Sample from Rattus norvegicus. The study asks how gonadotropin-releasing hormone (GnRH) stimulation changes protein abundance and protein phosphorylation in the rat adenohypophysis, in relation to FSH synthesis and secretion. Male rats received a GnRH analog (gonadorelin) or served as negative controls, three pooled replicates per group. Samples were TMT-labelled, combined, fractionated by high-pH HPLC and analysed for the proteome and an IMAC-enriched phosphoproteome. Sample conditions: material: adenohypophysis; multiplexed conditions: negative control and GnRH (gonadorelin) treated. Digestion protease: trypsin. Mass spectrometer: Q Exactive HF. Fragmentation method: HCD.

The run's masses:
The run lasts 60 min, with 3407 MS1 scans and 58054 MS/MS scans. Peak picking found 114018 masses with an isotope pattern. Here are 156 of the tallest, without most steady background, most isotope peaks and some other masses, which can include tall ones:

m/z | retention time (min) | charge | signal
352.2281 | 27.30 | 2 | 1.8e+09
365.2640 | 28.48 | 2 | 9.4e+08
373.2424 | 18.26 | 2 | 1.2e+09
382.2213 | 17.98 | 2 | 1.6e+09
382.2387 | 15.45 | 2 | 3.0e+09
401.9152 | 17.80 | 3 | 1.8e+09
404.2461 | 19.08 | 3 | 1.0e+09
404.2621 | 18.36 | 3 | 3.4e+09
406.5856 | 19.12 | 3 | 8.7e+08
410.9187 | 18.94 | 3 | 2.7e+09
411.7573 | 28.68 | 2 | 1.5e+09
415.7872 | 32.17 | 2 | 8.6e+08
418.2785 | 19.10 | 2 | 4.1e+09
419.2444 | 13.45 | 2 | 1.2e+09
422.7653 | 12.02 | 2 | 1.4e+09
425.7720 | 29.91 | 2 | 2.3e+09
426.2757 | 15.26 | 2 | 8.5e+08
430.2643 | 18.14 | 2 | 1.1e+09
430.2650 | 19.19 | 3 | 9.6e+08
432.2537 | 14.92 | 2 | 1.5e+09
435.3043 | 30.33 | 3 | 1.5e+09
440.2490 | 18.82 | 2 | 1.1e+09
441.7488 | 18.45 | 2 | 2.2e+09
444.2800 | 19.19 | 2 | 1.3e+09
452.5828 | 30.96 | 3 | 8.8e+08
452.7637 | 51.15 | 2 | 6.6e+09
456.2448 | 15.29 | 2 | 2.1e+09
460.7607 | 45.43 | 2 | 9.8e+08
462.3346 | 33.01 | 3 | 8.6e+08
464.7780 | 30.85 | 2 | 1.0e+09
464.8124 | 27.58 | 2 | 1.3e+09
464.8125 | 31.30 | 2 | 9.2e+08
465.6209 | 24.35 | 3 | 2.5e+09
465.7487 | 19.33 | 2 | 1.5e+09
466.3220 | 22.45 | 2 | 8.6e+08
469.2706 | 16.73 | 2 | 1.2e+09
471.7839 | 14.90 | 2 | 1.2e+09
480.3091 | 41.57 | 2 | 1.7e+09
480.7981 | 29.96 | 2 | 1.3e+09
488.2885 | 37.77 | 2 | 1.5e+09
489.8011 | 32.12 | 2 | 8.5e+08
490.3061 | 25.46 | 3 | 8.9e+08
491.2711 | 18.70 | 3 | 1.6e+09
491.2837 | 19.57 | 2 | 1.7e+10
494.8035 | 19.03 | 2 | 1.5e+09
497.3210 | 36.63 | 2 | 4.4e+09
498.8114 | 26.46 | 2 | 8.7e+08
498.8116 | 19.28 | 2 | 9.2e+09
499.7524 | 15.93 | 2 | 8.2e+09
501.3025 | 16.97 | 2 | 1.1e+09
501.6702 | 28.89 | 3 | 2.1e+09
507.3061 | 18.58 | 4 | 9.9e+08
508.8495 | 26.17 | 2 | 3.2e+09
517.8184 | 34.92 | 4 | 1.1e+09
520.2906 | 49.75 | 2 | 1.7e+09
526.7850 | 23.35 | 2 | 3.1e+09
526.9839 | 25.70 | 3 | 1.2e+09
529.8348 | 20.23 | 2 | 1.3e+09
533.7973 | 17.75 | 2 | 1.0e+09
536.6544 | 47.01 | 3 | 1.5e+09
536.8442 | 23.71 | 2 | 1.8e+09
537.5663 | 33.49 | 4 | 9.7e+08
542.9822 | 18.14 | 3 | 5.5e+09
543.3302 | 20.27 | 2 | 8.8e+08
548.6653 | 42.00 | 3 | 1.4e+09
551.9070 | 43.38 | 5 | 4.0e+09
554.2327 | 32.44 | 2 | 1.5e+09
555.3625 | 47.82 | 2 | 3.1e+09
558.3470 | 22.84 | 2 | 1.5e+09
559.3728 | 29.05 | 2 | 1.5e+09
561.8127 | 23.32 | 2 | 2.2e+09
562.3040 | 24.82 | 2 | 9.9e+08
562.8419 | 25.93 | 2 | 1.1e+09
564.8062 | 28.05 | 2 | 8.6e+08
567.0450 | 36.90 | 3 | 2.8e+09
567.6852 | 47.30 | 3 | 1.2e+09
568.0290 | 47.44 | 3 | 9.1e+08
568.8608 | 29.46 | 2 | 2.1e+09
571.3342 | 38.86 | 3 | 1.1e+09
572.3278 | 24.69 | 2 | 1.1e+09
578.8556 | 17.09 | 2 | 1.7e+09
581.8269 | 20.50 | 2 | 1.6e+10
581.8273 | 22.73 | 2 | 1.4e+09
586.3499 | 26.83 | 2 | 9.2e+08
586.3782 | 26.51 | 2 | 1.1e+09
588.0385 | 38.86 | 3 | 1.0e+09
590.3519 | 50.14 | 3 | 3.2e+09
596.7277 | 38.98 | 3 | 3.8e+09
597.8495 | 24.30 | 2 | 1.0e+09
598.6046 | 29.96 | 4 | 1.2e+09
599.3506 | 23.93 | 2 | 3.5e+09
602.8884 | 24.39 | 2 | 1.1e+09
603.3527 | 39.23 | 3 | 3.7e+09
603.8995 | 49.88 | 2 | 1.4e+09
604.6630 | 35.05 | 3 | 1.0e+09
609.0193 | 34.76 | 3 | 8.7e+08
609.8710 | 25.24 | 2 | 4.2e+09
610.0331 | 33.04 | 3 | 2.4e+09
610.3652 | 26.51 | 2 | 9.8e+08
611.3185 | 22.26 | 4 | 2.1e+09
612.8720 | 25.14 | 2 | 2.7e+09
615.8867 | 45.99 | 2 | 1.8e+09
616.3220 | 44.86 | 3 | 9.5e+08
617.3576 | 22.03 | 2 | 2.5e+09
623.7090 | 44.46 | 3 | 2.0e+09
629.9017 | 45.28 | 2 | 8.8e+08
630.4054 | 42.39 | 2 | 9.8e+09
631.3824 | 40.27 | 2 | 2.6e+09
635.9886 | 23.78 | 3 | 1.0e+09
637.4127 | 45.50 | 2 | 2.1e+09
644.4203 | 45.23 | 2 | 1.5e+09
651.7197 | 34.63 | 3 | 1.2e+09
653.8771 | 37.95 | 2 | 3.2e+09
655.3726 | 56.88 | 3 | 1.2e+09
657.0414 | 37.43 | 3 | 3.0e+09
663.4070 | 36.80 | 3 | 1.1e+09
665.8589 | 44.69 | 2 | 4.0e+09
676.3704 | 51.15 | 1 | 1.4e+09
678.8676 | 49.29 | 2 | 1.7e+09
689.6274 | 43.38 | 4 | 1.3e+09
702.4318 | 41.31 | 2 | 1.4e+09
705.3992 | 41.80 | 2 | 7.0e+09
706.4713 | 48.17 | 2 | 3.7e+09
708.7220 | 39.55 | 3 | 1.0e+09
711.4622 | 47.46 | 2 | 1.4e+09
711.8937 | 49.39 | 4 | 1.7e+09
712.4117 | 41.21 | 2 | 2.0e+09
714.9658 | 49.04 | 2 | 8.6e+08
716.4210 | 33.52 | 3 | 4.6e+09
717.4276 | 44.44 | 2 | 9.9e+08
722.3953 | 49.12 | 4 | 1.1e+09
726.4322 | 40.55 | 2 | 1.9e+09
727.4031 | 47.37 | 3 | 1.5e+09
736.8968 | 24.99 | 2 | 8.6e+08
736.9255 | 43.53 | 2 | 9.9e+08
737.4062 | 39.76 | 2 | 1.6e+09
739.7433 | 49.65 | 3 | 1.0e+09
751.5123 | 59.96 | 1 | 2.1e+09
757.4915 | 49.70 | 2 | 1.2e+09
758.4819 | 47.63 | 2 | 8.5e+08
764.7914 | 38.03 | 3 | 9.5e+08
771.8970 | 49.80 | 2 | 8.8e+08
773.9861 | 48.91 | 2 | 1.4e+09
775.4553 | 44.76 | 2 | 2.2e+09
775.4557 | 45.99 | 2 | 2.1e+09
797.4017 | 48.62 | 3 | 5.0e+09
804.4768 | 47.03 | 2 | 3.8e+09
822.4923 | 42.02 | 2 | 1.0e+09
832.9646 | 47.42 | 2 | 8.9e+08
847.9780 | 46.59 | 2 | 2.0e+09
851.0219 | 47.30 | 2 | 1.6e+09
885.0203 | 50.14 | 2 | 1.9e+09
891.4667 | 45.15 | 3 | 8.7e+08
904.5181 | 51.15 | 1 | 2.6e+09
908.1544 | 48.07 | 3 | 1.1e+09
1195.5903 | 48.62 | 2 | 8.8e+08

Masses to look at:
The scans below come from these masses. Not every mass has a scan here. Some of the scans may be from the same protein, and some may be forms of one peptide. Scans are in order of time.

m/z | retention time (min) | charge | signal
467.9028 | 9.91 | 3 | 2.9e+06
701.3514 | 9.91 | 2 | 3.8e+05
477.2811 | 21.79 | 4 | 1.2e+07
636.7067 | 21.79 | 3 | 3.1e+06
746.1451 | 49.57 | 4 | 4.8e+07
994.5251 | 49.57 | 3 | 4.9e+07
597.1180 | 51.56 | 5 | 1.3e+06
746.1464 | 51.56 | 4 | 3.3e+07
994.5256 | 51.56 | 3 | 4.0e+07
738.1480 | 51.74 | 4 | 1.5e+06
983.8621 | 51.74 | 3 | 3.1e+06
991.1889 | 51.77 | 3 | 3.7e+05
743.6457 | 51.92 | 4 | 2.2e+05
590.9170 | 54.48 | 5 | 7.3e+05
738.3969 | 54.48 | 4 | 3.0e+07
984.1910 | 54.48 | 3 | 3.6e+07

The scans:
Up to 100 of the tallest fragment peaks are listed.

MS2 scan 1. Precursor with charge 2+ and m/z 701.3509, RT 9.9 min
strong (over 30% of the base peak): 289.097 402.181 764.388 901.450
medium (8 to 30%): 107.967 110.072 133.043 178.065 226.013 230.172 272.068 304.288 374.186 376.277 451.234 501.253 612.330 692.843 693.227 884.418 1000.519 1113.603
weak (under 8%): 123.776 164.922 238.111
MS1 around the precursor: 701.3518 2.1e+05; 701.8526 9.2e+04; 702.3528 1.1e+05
Proposed peptides:
  C(+57.02)QIVHK(+229.16)NNC(+57.02)	secure, 99%
Identified fragments:
110.072  imm(H)
133.043  a1
230.172  cleaved tag
272.068  b2-NH3
289.097  b2
374.186  a3
402.181  b3
451.234  y5 2+
501.253  b4
612.330  b8 2+
692.843  precursor-NH3 2+
764.388  y4
884.418  y5-NH3
901.450  y5
1000.519  y6
1113.603  y7

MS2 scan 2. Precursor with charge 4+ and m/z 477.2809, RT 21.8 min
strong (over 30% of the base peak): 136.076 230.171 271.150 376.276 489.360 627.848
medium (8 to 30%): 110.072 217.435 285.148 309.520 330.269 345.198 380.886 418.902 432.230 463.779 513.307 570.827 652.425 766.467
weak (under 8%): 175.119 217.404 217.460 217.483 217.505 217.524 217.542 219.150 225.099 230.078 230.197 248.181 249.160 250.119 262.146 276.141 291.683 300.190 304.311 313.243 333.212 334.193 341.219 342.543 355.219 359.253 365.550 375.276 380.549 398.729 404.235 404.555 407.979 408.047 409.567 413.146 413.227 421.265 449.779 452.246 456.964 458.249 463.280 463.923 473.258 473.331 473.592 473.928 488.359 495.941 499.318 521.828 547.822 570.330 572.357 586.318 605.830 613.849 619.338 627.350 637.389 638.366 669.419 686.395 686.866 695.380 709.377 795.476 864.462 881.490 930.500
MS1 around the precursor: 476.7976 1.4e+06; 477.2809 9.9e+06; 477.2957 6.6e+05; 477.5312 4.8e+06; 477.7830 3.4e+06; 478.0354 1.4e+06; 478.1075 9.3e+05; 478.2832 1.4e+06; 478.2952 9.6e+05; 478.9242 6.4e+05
Proposed peptides:
  (+229.16)-DSHK(+229.16)VDNYLK(+229.16)	secure, 99%
Identified fragments:
110.072  imm(H)
136.076  imm(Y)
225.099  internal-SH
230.078  internal-DN
230.171  cleaved tag
276.141  b3-H2O 2+
285.148  b3 2+
309.520  b4 3+
342.543  b5 3+
345.198  b1
359.253  y1-NH3
376.276  y1
380.886  b6 3+
404.235  a2
418.902  b7 3+
432.230  b2
463.779  b4 2+
473.258  b8 3+
473.592  b8 3+ 13C
489.360  y2
513.307  b5 2+
570.827  b6 2+
572.357  internal-K(+229.16)VD
619.338  b7-NH3 2+
627.848  b7 2+
652.425  y3
669.419  y7 2+
709.377  b8 2+
766.467  y4
864.462  y5-NH3
881.490  y5

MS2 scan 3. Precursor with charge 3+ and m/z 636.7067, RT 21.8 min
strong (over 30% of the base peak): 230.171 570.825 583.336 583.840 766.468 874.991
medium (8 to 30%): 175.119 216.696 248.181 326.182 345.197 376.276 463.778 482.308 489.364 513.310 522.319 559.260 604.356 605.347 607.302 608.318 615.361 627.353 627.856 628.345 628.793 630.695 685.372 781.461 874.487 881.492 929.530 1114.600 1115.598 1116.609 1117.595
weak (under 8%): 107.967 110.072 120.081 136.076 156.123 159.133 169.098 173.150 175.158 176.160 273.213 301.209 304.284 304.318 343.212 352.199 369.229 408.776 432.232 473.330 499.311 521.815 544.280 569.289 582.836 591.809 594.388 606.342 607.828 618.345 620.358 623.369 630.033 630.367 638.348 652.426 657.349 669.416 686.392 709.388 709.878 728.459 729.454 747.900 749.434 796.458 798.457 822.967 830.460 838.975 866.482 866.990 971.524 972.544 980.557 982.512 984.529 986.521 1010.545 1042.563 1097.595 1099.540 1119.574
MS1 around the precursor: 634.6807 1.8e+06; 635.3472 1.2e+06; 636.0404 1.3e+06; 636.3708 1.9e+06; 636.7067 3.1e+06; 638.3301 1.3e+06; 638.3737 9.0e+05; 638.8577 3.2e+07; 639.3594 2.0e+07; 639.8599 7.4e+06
Proposed peptides:
  (+229.16)-DSHK(+229.16)VDNYLK(+229.16) as its M+2 isotope	secure, 99%
Identified fragments:
110.072  imm(H)
136.076  imm(Y)
230.171  cleaved tag
345.197  b1
376.276  y1
432.232  b2
463.778  b4 2+
489.364  y2
513.310  b5 2+
569.289  b3
570.825  b6 2+
627.856  b7 2+
630.033  precursor-H2O 3+
630.367  precursor-NH3 3+
630.695  precursor-NH3 3+ 13C
652.426  y3
669.416  y7 2+
709.388  b8 2+
749.434  y4-NH3
766.468  y4
781.461  y9 2+
881.492  y5
980.557  y6

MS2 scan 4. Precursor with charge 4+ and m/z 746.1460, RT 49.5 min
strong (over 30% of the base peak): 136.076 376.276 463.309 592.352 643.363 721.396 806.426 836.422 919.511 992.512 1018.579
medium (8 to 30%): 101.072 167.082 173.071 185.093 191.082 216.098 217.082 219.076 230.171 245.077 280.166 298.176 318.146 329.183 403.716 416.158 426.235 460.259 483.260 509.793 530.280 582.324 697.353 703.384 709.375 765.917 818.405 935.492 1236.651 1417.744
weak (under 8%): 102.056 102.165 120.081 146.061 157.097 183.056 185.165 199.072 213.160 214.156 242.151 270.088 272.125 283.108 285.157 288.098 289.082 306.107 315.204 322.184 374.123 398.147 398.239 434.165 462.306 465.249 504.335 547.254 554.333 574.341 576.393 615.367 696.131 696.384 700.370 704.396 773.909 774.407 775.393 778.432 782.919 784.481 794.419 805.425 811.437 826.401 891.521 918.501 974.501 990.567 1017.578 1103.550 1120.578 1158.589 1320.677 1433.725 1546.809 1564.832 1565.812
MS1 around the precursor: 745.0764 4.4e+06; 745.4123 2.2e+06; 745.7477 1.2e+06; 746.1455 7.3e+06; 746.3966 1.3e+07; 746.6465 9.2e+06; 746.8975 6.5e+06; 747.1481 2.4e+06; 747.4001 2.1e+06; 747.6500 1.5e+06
Proposed peptides:
  (+229.16)-GNEIYLVW(+31.99)SQLPSLQGVDEESK(+229.16)	probable, 90%
Identified fragments:
101.072  imm(Q)
102.056  imm(E)
136.076  imm(Y)
157.097  internal-GV
167.082  internal-PS-H2O
185.093  internal-PS
185.165  internal-LV-CO
199.072  internal-ES-H2O
213.160  internal-LV
214.156  internal-QL-CO
216.098  internal-SQ
217.082  internal-ES
230.171  cleaved tag
242.151  internal-QL
245.077  internal-DE
272.125  internal-GVD
280.166  internal-LPS-H2O
285.157  internal-QGV
288.098  internal-W(+31.99)S-H2O
298.176  internal-LPS
306.107  internal-W(+31.99)S
318.146  internal-VW(+31.99)
329.183  internal-SQL
374.123  internal-DEE
376.276  y1
398.239  internal-LQGV
426.235  internal-SQLP
463.309  y2
483.260  internal-PSLQG
530.280  b3
547.254  internal-W(+31.99)SQL
574.341  y3-H2O
582.324  internal-PSLQGV
592.352  y3
615.367  a4
643.363  b4
700.370  y11-H2O 2+
703.384  y4-H2O
709.375  y11 2+
721.396  y4
765.917  y12 2+
778.432  a5
806.426  b5
818.405  y5-H2O
836.422  y5
891.521  a6
919.511  b6
935.492  y6
974.501  y7-H2O
992.512  y7
1018.579  b7
1103.550  y8-NH3
1120.578  y8
1236.651  b8
1320.677  y10
1417.744  y11
1433.725  b10-H2O
1546.809  b11-H2O
1564.832  b11

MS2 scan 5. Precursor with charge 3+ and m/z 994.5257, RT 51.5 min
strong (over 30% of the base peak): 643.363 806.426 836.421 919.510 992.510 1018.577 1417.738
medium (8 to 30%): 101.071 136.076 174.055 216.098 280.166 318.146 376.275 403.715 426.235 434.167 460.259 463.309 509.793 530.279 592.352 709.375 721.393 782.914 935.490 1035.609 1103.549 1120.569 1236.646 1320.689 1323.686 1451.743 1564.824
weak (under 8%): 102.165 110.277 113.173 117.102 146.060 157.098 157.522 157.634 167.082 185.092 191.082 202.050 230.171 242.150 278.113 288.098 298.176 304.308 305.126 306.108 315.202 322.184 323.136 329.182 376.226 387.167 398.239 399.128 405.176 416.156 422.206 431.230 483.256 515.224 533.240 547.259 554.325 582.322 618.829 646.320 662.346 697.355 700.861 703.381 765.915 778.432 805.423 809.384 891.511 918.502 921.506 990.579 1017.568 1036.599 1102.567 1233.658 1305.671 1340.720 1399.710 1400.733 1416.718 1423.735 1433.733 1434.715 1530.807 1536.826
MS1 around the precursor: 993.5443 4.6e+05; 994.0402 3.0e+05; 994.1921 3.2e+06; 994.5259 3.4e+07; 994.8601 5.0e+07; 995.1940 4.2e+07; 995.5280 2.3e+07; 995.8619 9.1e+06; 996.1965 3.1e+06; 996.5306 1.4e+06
Same neutral mass as scan 4, in a different charge state, but 2 min later. Shared peaks include scan 4's y5, y6, y7, y8, y10, y11, y11 2+ and y12 2+.
Proposed peptides:
  (+229.16)-GNEIYLVW(+31.99)SQLPSLQGVDEESK(+229.16)	probable, 90%
Identified fragments:
101.071  imm(Q)
136.076  imm(Y)
157.098  internal-GV
167.082  internal-PS-H2O
185.092  internal-PS
216.098  internal-SQ
230.171  cleaved tag
242.150  internal-QL
278.113  internal-W(+31.99)S-CO
280.166  internal-LPS-H2O
288.098  internal-W(+31.99)S-H2O
298.176  internal-LPS
306.108  internal-W(+31.99)S
318.146  internal-VW(+31.99)
329.182  internal-SQL
376.226  internal-YLV
376.275  y1
387.167  internal-VW(+31.99)S-H2O
398.239  internal-LQGV
405.176  internal-VW(+31.99)S
416.156  internal-W(+31.99)SQ-H2O
426.235  internal-SQLP
431.230  internal-LVW(+31.99)
434.167  internal-W(+31.99)SQ
463.309  y2
483.256  internal-PSLQG
530.279  b3
533.240  internal-VW(+31.99)SQ
582.322  internal-PSLQGV
592.352  y3
643.363  b4
700.861  y11-NH3 2+
703.381  y4-H2O
709.375  y11 2+
721.393  y4
765.915  y12 2+
778.432  a5
806.426  b5
836.421  y5
891.511  a6
919.510  b6
935.490  y6
990.579  a7
992.510  y7
1018.577  b7
1102.567  y8-H2O
1103.549  y8-NH3
1120.569  y8
1233.658  y9
1236.646  b8
1305.671  b9-H2O
1320.689  y10
1323.686  b9
1417.738  y11
1423.735  a10
1433.733  b10-H2O
1434.715  b10-NH3
1451.743  b10
1536.826  a11
1564.824  b11

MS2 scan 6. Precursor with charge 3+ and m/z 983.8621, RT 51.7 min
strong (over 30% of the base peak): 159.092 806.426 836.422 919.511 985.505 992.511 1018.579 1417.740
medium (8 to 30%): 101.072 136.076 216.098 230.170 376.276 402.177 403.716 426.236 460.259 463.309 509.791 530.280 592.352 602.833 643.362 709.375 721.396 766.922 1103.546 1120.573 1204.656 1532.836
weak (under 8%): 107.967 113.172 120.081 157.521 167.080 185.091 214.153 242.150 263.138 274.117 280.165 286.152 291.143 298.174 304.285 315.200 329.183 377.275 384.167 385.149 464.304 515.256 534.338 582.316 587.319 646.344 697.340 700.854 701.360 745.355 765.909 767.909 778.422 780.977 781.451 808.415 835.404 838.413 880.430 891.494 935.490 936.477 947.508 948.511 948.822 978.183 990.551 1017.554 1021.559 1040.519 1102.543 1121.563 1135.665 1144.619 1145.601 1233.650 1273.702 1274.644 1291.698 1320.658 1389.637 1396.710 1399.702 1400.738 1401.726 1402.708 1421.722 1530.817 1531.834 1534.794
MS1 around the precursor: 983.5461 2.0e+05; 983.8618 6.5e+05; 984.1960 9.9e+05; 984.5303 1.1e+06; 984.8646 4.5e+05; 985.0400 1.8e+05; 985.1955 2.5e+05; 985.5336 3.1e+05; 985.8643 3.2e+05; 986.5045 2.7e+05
Against scan 4, the neutral mass is about 31.99 Da lighter. Shared peaks include that scan's y4, y5, y6, y7, y8, y11, y11 2+ and y12 2+. Moved by the same mass: scan 4's b8 to 1204.656, b11 to 1532.836.
Proposed peptides:
  (+229.16)-GNEIYLVWSQLPSLQGVDEESK(+229.16)	secure, 99%
Identified fragments:
101.072  imm(Q)
136.076  imm(Y)
159.092  imm(W)
167.080  internal-PS-H2O
185.091  internal-PS
214.153  internal-QL-CO
216.098  internal-SQ
230.170  cleaved tag
242.150  internal-QL
274.117  internal-WS
280.165  internal-LPS-H2O
298.174  internal-LPS
329.183  internal-SQL
376.276  y1
384.167  internal-WSQ-H2O
402.177  internal-WSQ
426.236  internal-SQLP
463.309  y2
530.280  b3
592.352  y3
643.362  b4
700.854  y11-NH3 2+
701.360  y11-NH3 2+ 13C
709.375  y11 2+
721.396  y4
765.909  y12 2+
806.426  b5
836.422  y5
919.511  b6
935.490  y6
978.183  precursor-NH3 3+
992.511  y7
1018.579  b7
1103.546  y8-NH3
1120.573  y8
1145.601  y18-NH3 2+
1204.656  b8
1233.650  y9
1291.698  b9
1417.740  y11
1530.817  y12
1532.836  b11

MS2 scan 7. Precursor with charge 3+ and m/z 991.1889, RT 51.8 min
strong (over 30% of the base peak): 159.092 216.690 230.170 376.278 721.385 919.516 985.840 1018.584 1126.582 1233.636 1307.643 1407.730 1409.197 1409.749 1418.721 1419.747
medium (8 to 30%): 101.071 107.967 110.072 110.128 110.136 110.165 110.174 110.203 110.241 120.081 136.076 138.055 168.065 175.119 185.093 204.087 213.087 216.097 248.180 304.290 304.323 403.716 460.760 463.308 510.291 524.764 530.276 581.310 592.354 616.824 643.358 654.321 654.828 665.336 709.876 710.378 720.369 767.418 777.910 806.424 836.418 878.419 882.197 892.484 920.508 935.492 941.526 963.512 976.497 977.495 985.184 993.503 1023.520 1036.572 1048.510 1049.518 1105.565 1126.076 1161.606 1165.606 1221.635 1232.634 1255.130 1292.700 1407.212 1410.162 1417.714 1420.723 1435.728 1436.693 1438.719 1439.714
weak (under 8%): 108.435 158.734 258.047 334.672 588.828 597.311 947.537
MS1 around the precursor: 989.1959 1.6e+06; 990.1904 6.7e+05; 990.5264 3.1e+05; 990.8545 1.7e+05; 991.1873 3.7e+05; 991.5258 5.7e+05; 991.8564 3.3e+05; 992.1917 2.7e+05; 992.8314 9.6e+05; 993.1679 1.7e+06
Proposed peptides: none found

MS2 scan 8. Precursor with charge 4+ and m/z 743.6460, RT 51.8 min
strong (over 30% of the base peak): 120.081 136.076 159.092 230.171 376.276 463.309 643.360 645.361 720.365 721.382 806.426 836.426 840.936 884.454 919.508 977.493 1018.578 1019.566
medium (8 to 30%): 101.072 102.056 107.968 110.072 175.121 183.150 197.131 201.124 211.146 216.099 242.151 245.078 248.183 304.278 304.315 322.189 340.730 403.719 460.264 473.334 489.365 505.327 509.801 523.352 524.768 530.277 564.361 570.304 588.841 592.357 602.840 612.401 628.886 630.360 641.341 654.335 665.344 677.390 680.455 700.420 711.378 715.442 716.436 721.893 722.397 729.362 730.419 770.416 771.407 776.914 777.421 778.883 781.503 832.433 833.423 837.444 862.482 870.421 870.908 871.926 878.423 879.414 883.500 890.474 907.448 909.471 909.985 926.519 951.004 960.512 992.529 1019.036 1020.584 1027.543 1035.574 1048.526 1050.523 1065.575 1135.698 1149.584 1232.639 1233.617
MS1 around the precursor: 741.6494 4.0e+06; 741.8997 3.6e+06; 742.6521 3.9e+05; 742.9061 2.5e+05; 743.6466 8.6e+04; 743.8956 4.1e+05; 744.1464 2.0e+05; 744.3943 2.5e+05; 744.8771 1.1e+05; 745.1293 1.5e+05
Proposed peptides: no reliable match

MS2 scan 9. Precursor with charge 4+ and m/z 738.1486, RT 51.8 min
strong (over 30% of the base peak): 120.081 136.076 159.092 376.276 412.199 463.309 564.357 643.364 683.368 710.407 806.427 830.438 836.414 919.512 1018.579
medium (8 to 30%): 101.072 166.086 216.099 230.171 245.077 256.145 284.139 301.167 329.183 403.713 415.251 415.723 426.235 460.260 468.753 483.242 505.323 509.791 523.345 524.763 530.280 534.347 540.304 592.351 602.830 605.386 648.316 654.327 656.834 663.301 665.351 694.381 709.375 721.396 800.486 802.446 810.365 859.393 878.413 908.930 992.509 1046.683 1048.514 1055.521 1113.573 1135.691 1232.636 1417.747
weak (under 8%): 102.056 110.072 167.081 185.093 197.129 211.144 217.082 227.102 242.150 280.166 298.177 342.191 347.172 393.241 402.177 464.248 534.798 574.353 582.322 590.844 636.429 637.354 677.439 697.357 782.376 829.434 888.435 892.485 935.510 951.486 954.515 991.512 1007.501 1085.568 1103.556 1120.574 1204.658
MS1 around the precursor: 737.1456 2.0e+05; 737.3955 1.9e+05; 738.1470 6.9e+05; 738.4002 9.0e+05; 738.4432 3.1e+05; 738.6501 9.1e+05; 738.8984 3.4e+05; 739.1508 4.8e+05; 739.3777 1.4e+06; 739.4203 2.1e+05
Same neutral mass as scan 6, at another charge and at about the same time. The peaks in common include scan 6's y2, y3, y4, y5, y7, y8, y11 and y11 2+.
Proposed peptides:
  (+229.16)-GNEIYLVWSQLPSLQGVDEESK(+229.16)	secure, 99%
Identified fragments:
101.072  imm(Q)
102.056  imm(E)
136.076  imm(Y)
159.092  imm(W)
230.171  cleaved tag
280.166  internal-LPS-H2O
298.177  internal-LPS
329.183  internal-SQL
376.276  y1
402.177  internal-WSQ
426.235  internal-SQLP
463.309  y2
530.280  b3
592.351  y3
643.364  b4
709.375  y11 2+
721.396  y4
806.427  b5
836.414  y5
919.512  b6
992.509  y7
1018.579  b7
1103.556  y8-NH3
1120.574  y8
1204.658  b8
1417.747  y11
Probable co-eluting peptide: (+229.16)-DFDDGVLGLAWVGAPSGSSGGIC(+57.02)EK(+229.16), 4+, precursor 738.88. Ions: y2 505.323, y3 665.351, b6 878.413, b8 1048.514, b10 1232.636

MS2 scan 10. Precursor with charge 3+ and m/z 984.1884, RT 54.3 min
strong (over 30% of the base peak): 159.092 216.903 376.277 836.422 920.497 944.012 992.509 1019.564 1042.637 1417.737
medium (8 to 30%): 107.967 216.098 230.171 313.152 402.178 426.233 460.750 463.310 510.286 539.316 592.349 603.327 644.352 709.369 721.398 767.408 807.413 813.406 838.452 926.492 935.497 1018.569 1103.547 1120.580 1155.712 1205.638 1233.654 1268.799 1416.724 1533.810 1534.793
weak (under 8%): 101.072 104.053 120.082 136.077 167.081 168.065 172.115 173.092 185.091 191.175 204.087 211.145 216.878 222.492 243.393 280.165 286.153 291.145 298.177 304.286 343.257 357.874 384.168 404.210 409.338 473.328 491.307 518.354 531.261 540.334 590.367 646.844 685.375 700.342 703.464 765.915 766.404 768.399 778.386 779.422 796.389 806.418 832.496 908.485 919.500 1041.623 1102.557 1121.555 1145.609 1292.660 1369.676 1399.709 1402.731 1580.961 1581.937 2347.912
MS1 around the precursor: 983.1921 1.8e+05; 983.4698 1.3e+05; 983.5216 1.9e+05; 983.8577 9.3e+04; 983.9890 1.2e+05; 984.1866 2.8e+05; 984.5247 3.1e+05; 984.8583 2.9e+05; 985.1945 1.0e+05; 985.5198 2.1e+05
Compared with scan 9, the neutral mass is about 0.98 Da heavier. Shared peaks include that scan's y2, y3, y4, y5, y7, y8, y11 and y11 2+. Shifted by that mass: that scan's b3 to 531.261, b4 to 644.352, b5 to 807.413, b6 to 920.497, b7 to 1019.564.
Proposed peptides:
  (+229.16)-GN(+0.98)EIYLVWSQLPSLQGVDEESK(+229.16)	probable, 95%
Identified fragments:
101.072  imm(Q)
136.077  imm(Y)
159.092  imm(W)
167.081  internal-PS-H2O
185.091  internal-PS
211.145  internal-LP
216.098  internal-SQ
230.171  cleaved tag
280.165  internal-LPS-H2O
286.153  internal-VW
298.177  internal-LPS
376.277  y1
384.168  internal-WSQ-H2O
402.178  internal-WSQ
426.233  internal-SQLP
463.310  y2
531.261  b3
592.349  y3
644.352  b4
709.369  y11 2+
721.398  y4
765.915  y12 2+
807.413  b5
836.422  y5
920.497  b6
935.497  y6
992.509  y7
1019.564  b7
1102.557  y8-H2O
1103.547  y8-NH3
1120.580  y8
1145.609  y18-NH3 2+
1205.638  b8
1233.654  y9
1292.660  b9
1399.709  y11-H2O
1402.731  b10-H2O
1417.737  y11
1533.810  b11

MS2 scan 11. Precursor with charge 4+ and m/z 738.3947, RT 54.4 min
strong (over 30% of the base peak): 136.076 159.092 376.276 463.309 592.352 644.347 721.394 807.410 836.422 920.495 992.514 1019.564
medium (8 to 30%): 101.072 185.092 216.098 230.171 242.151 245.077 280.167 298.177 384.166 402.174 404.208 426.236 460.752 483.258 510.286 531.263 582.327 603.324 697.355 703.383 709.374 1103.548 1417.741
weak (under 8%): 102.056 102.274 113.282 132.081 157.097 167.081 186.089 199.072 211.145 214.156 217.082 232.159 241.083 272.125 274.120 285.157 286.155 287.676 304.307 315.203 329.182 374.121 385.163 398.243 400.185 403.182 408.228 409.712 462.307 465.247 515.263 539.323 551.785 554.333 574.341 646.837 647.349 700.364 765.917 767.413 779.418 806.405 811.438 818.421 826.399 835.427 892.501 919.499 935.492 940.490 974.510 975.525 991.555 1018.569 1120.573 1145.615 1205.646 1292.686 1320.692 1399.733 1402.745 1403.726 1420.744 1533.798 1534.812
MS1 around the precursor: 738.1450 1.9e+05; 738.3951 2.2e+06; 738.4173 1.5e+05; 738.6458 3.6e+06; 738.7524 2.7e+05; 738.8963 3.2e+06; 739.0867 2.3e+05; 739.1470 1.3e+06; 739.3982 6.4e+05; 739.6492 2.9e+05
The same neutral mass as scan 10, in a different charge state and at about the same time. Recurring here: that scan's y4, y5, y6, y7, y8, y11, y11 2+ and y12 2+.
Proposed peptides:
  (+229.16)-GN(+0.98)EIYLVWSQLPSLQGVDEESK(+229.16)	probable, 95%
Identified fragments:
101.072  imm(Q)
102.056  imm(E)
136.076  imm(Y)
157.097  internal-GV
159.092  imm(W)
167.081  internal-PS-H2O
185.092  internal-PS
186.089  internal-QG
199.072  internal-ES-H2O
211.145  internal-LP
214.156  internal-QL-CO
216.098  internal-SQ
217.082  internal-ES
230.171  cleaved tag
232.159  y2 2+
242.151  internal-QL
245.077  internal-N(+0.98)E
272.125  internal-GVD
274.120  internal-WS
280.167  internal-LPS-H2O
285.157  internal-QGV
286.155  internal-VW
287.676  y3-H2O 2+
298.177  internal-LPS
329.182  internal-SQL
374.121  internal-DEE
376.276  y1
398.243  internal-LQGV
400.185  internal-QGVD
409.712  y5-H2O 2+
426.236  internal-SQLP
463.309  y2
483.258  internal-PSLQG
515.263  internal-WSQL
531.263  b3
551.785  y8-H2O 2+
574.341  y3-H2O
582.327  internal-PSLQGV
592.352  y3
644.347  b4
700.364  y11-H2O 2+
703.383  y4-H2O
709.374  y11 2+
721.394  y4
765.917  y12 2+
779.418  a5
807.410  b5
836.422  y5
892.501  a6
920.495  b6
935.492  y6
974.510  y7-H2O
992.514  y7
1019.564  b7
1103.548  y8-NH3
1120.573  y8
1205.646  b8
1292.686  b9
1320.692  y10
1399.733  y11-H2O
1417.741  y11
1420.744  b10

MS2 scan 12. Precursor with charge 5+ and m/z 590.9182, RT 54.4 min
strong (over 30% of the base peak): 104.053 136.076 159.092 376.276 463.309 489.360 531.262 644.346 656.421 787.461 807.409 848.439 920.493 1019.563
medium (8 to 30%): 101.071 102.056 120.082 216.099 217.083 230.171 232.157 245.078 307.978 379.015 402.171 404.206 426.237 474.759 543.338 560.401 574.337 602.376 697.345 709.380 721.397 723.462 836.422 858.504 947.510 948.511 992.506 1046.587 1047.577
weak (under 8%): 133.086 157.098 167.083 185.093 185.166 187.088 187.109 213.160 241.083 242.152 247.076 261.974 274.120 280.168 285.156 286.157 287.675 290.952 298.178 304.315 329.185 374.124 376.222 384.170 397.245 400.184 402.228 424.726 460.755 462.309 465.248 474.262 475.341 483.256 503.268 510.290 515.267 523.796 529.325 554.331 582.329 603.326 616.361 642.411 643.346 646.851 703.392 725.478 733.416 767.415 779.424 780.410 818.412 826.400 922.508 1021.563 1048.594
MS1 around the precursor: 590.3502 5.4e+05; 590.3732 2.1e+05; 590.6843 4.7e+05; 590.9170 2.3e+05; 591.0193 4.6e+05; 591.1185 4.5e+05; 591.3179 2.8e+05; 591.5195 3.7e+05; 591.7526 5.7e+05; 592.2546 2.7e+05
The same neutral mass as scan 11, in a different charge state and at about the same time. Shared peaks include scan 11's b6, b7, y1, y2, y2 2+, y4, y5 and y7.
Proposed peptides:
  (+229.16)-GN(+0.98)EIYLVWSQLPSLQGVDEESK(+229.16)	probable, 95%
Identified fragments:
101.071  imm(Q)
102.056  imm(E)
136.076  imm(Y)
157.098  internal-GV
159.092  imm(W)
167.083  internal-PS-H2O
185.093  internal-PS
185.166  internal-LV-CO
213.160  internal-LV
216.099  internal-SQ
217.083  internal-ES
230.171  cleaved tag
232.157  y2 2+
242.152  internal-QL
245.078  internal-N(+0.98)E
274.120  internal-WS
280.168  internal-LPS-H2O
285.156  internal-QGV
286.157  internal-VW
287.675  y3-H2O 2+
298.178  internal-LPS
329.185  internal-SQL
376.222  internal-YLV
376.276  y1
400.184  internal-QGVD
426.237  internal-SQLP
463.309  y2
483.256  internal-PSLQG
503.268  a3
531.262  b3
574.337  y3-H2O
582.329  internal-PSLQGV
644.346  b4
721.397  y4
807.409  b5
818.412  y5-H2O
836.422  y5
920.493  b6
992.506  y7
1019.563  b7

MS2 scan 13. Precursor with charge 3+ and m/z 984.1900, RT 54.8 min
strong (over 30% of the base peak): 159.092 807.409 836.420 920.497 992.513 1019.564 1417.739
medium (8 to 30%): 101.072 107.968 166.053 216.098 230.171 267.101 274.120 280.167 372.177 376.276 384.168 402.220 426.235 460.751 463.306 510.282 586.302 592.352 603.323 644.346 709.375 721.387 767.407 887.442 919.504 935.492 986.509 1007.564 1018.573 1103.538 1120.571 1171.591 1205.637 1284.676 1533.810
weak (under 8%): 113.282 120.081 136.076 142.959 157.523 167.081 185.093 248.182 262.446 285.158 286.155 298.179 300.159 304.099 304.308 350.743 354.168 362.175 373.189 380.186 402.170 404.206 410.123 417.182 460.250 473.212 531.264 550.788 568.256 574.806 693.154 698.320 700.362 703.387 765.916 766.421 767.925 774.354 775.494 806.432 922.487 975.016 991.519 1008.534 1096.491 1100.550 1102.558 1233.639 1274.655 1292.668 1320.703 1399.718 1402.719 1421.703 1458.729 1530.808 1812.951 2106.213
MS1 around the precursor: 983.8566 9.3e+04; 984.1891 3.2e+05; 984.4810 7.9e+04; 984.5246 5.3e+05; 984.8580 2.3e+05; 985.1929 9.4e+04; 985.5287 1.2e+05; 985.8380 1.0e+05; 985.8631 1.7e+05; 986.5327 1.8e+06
The same neutral mass as scan 11, in a different charge state and at about the same time. The peaks in common include that scan's y5, y6, y7, y8, y10, y11, y11 2+ and y12 2+.
Proposed peptides:
  (+229.16)-GN(+0.98)EIYLVWSQLPSLQGVDEESK(+229.16)	secure, 98%
Identified fragments:
101.072  imm(Q)
136.076  imm(Y)
159.092  imm(W)
167.081  internal-PS-H2O
185.093  internal-PS
216.098  internal-SQ
230.171  cleaved tag
274.120  internal-WS
280.167  internal-LPS-H2O
285.158  internal-QGV
286.155  internal-VW
298.179  internal-LPS
373.189  internal-VWS
376.276  y1
402.220  b2
426.235  internal-SQLP
463.306  y2
531.264  b3
592.352  y3
644.346  b4
700.362  y11-H2O 2+
703.387  y4-H2O
709.375  y11 2+
721.387  y4
765.916  y12 2+
766.421  y12 2+ 13C
807.409  b5
836.420  y5
920.497  b6
935.492  y6
992.513  y7
1019.564  b7
1102.558  y8-H2O
1103.538  y8-NH3
1120.571  y8
1205.637  b8
1233.639  y9
1274.655  b9-H2O
1292.668  b9
1320.703  y10
1399.718  y11-H2O
1402.719  b10-H2O
1417.739  y11
1530.808  y12
1533.810  b11
1812.951  b14-H2O

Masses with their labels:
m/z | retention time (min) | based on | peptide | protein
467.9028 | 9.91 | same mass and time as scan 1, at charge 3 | C(+57.02)QIVHK(+229.16)NNC(+57.02) | Prl
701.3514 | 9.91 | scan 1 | C(+57.02)QIVHK(+229.16)NNC(+57.02) | Prl
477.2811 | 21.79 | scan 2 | (+229.16)-DSHK(+229.16)VDNYLK(+229.16) | Prl
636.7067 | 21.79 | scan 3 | (+229.16)-DSHK(+229.16)VDNYLK(+229.16) as its M+2 isotope | Prl
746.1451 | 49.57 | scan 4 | (+229.16)-GNEIYLVW(+31.99)SQLPSLQGVDEESK(+229.16) | Prl
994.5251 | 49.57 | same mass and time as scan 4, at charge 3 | (+229.16)-GNEIYLVW(+31.99)SQLPSLQGVDEESK(+229.16) | Prl
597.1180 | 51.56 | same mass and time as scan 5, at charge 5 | (+229.16)-GNEIYLVW(+31.99)SQLPSLQGVDEESK(+229.16) | Prl
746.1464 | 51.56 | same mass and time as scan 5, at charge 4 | (+229.16)-GNEIYLVW(+31.99)SQLPSLQGVDEESK(+229.16) | Prl
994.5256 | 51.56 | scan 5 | (+229.16)-GNEIYLVW(+31.99)SQLPSLQGVDEESK(+229.16) | Prl
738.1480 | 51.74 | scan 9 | (+229.16)-GNEIYLVWSQLPSLQGVDEESK(+229.16) | Prl
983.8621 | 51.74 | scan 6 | (+229.16)-GNEIYLVWSQLPSLQGVDEESK(+229.16) | Prl
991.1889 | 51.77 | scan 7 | unassigned | -
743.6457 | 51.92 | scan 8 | unassigned | -
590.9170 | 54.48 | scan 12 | (+229.16)-GN(+0.98)EIYLVWSQLPSLQGVDEESK(+229.16) | Prl
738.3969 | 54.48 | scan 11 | (+229.16)-GN(+0.98)EIYLVWSQLPSLQGVDEESK(+229.16) | Prl
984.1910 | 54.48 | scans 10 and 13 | (+229.16)-GN(+0.98)EIYLVWSQLPSLQGVDEESK(+229.16) | Prl

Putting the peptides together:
- Scans 1, 2, 3, 4, 5, 6, 9, 10, 11, 12 and 13: 3 peptides of Prolactin (Prl, P01237). These scans cover residues 170-191, 205-214 and 218-226 of its 226 residues.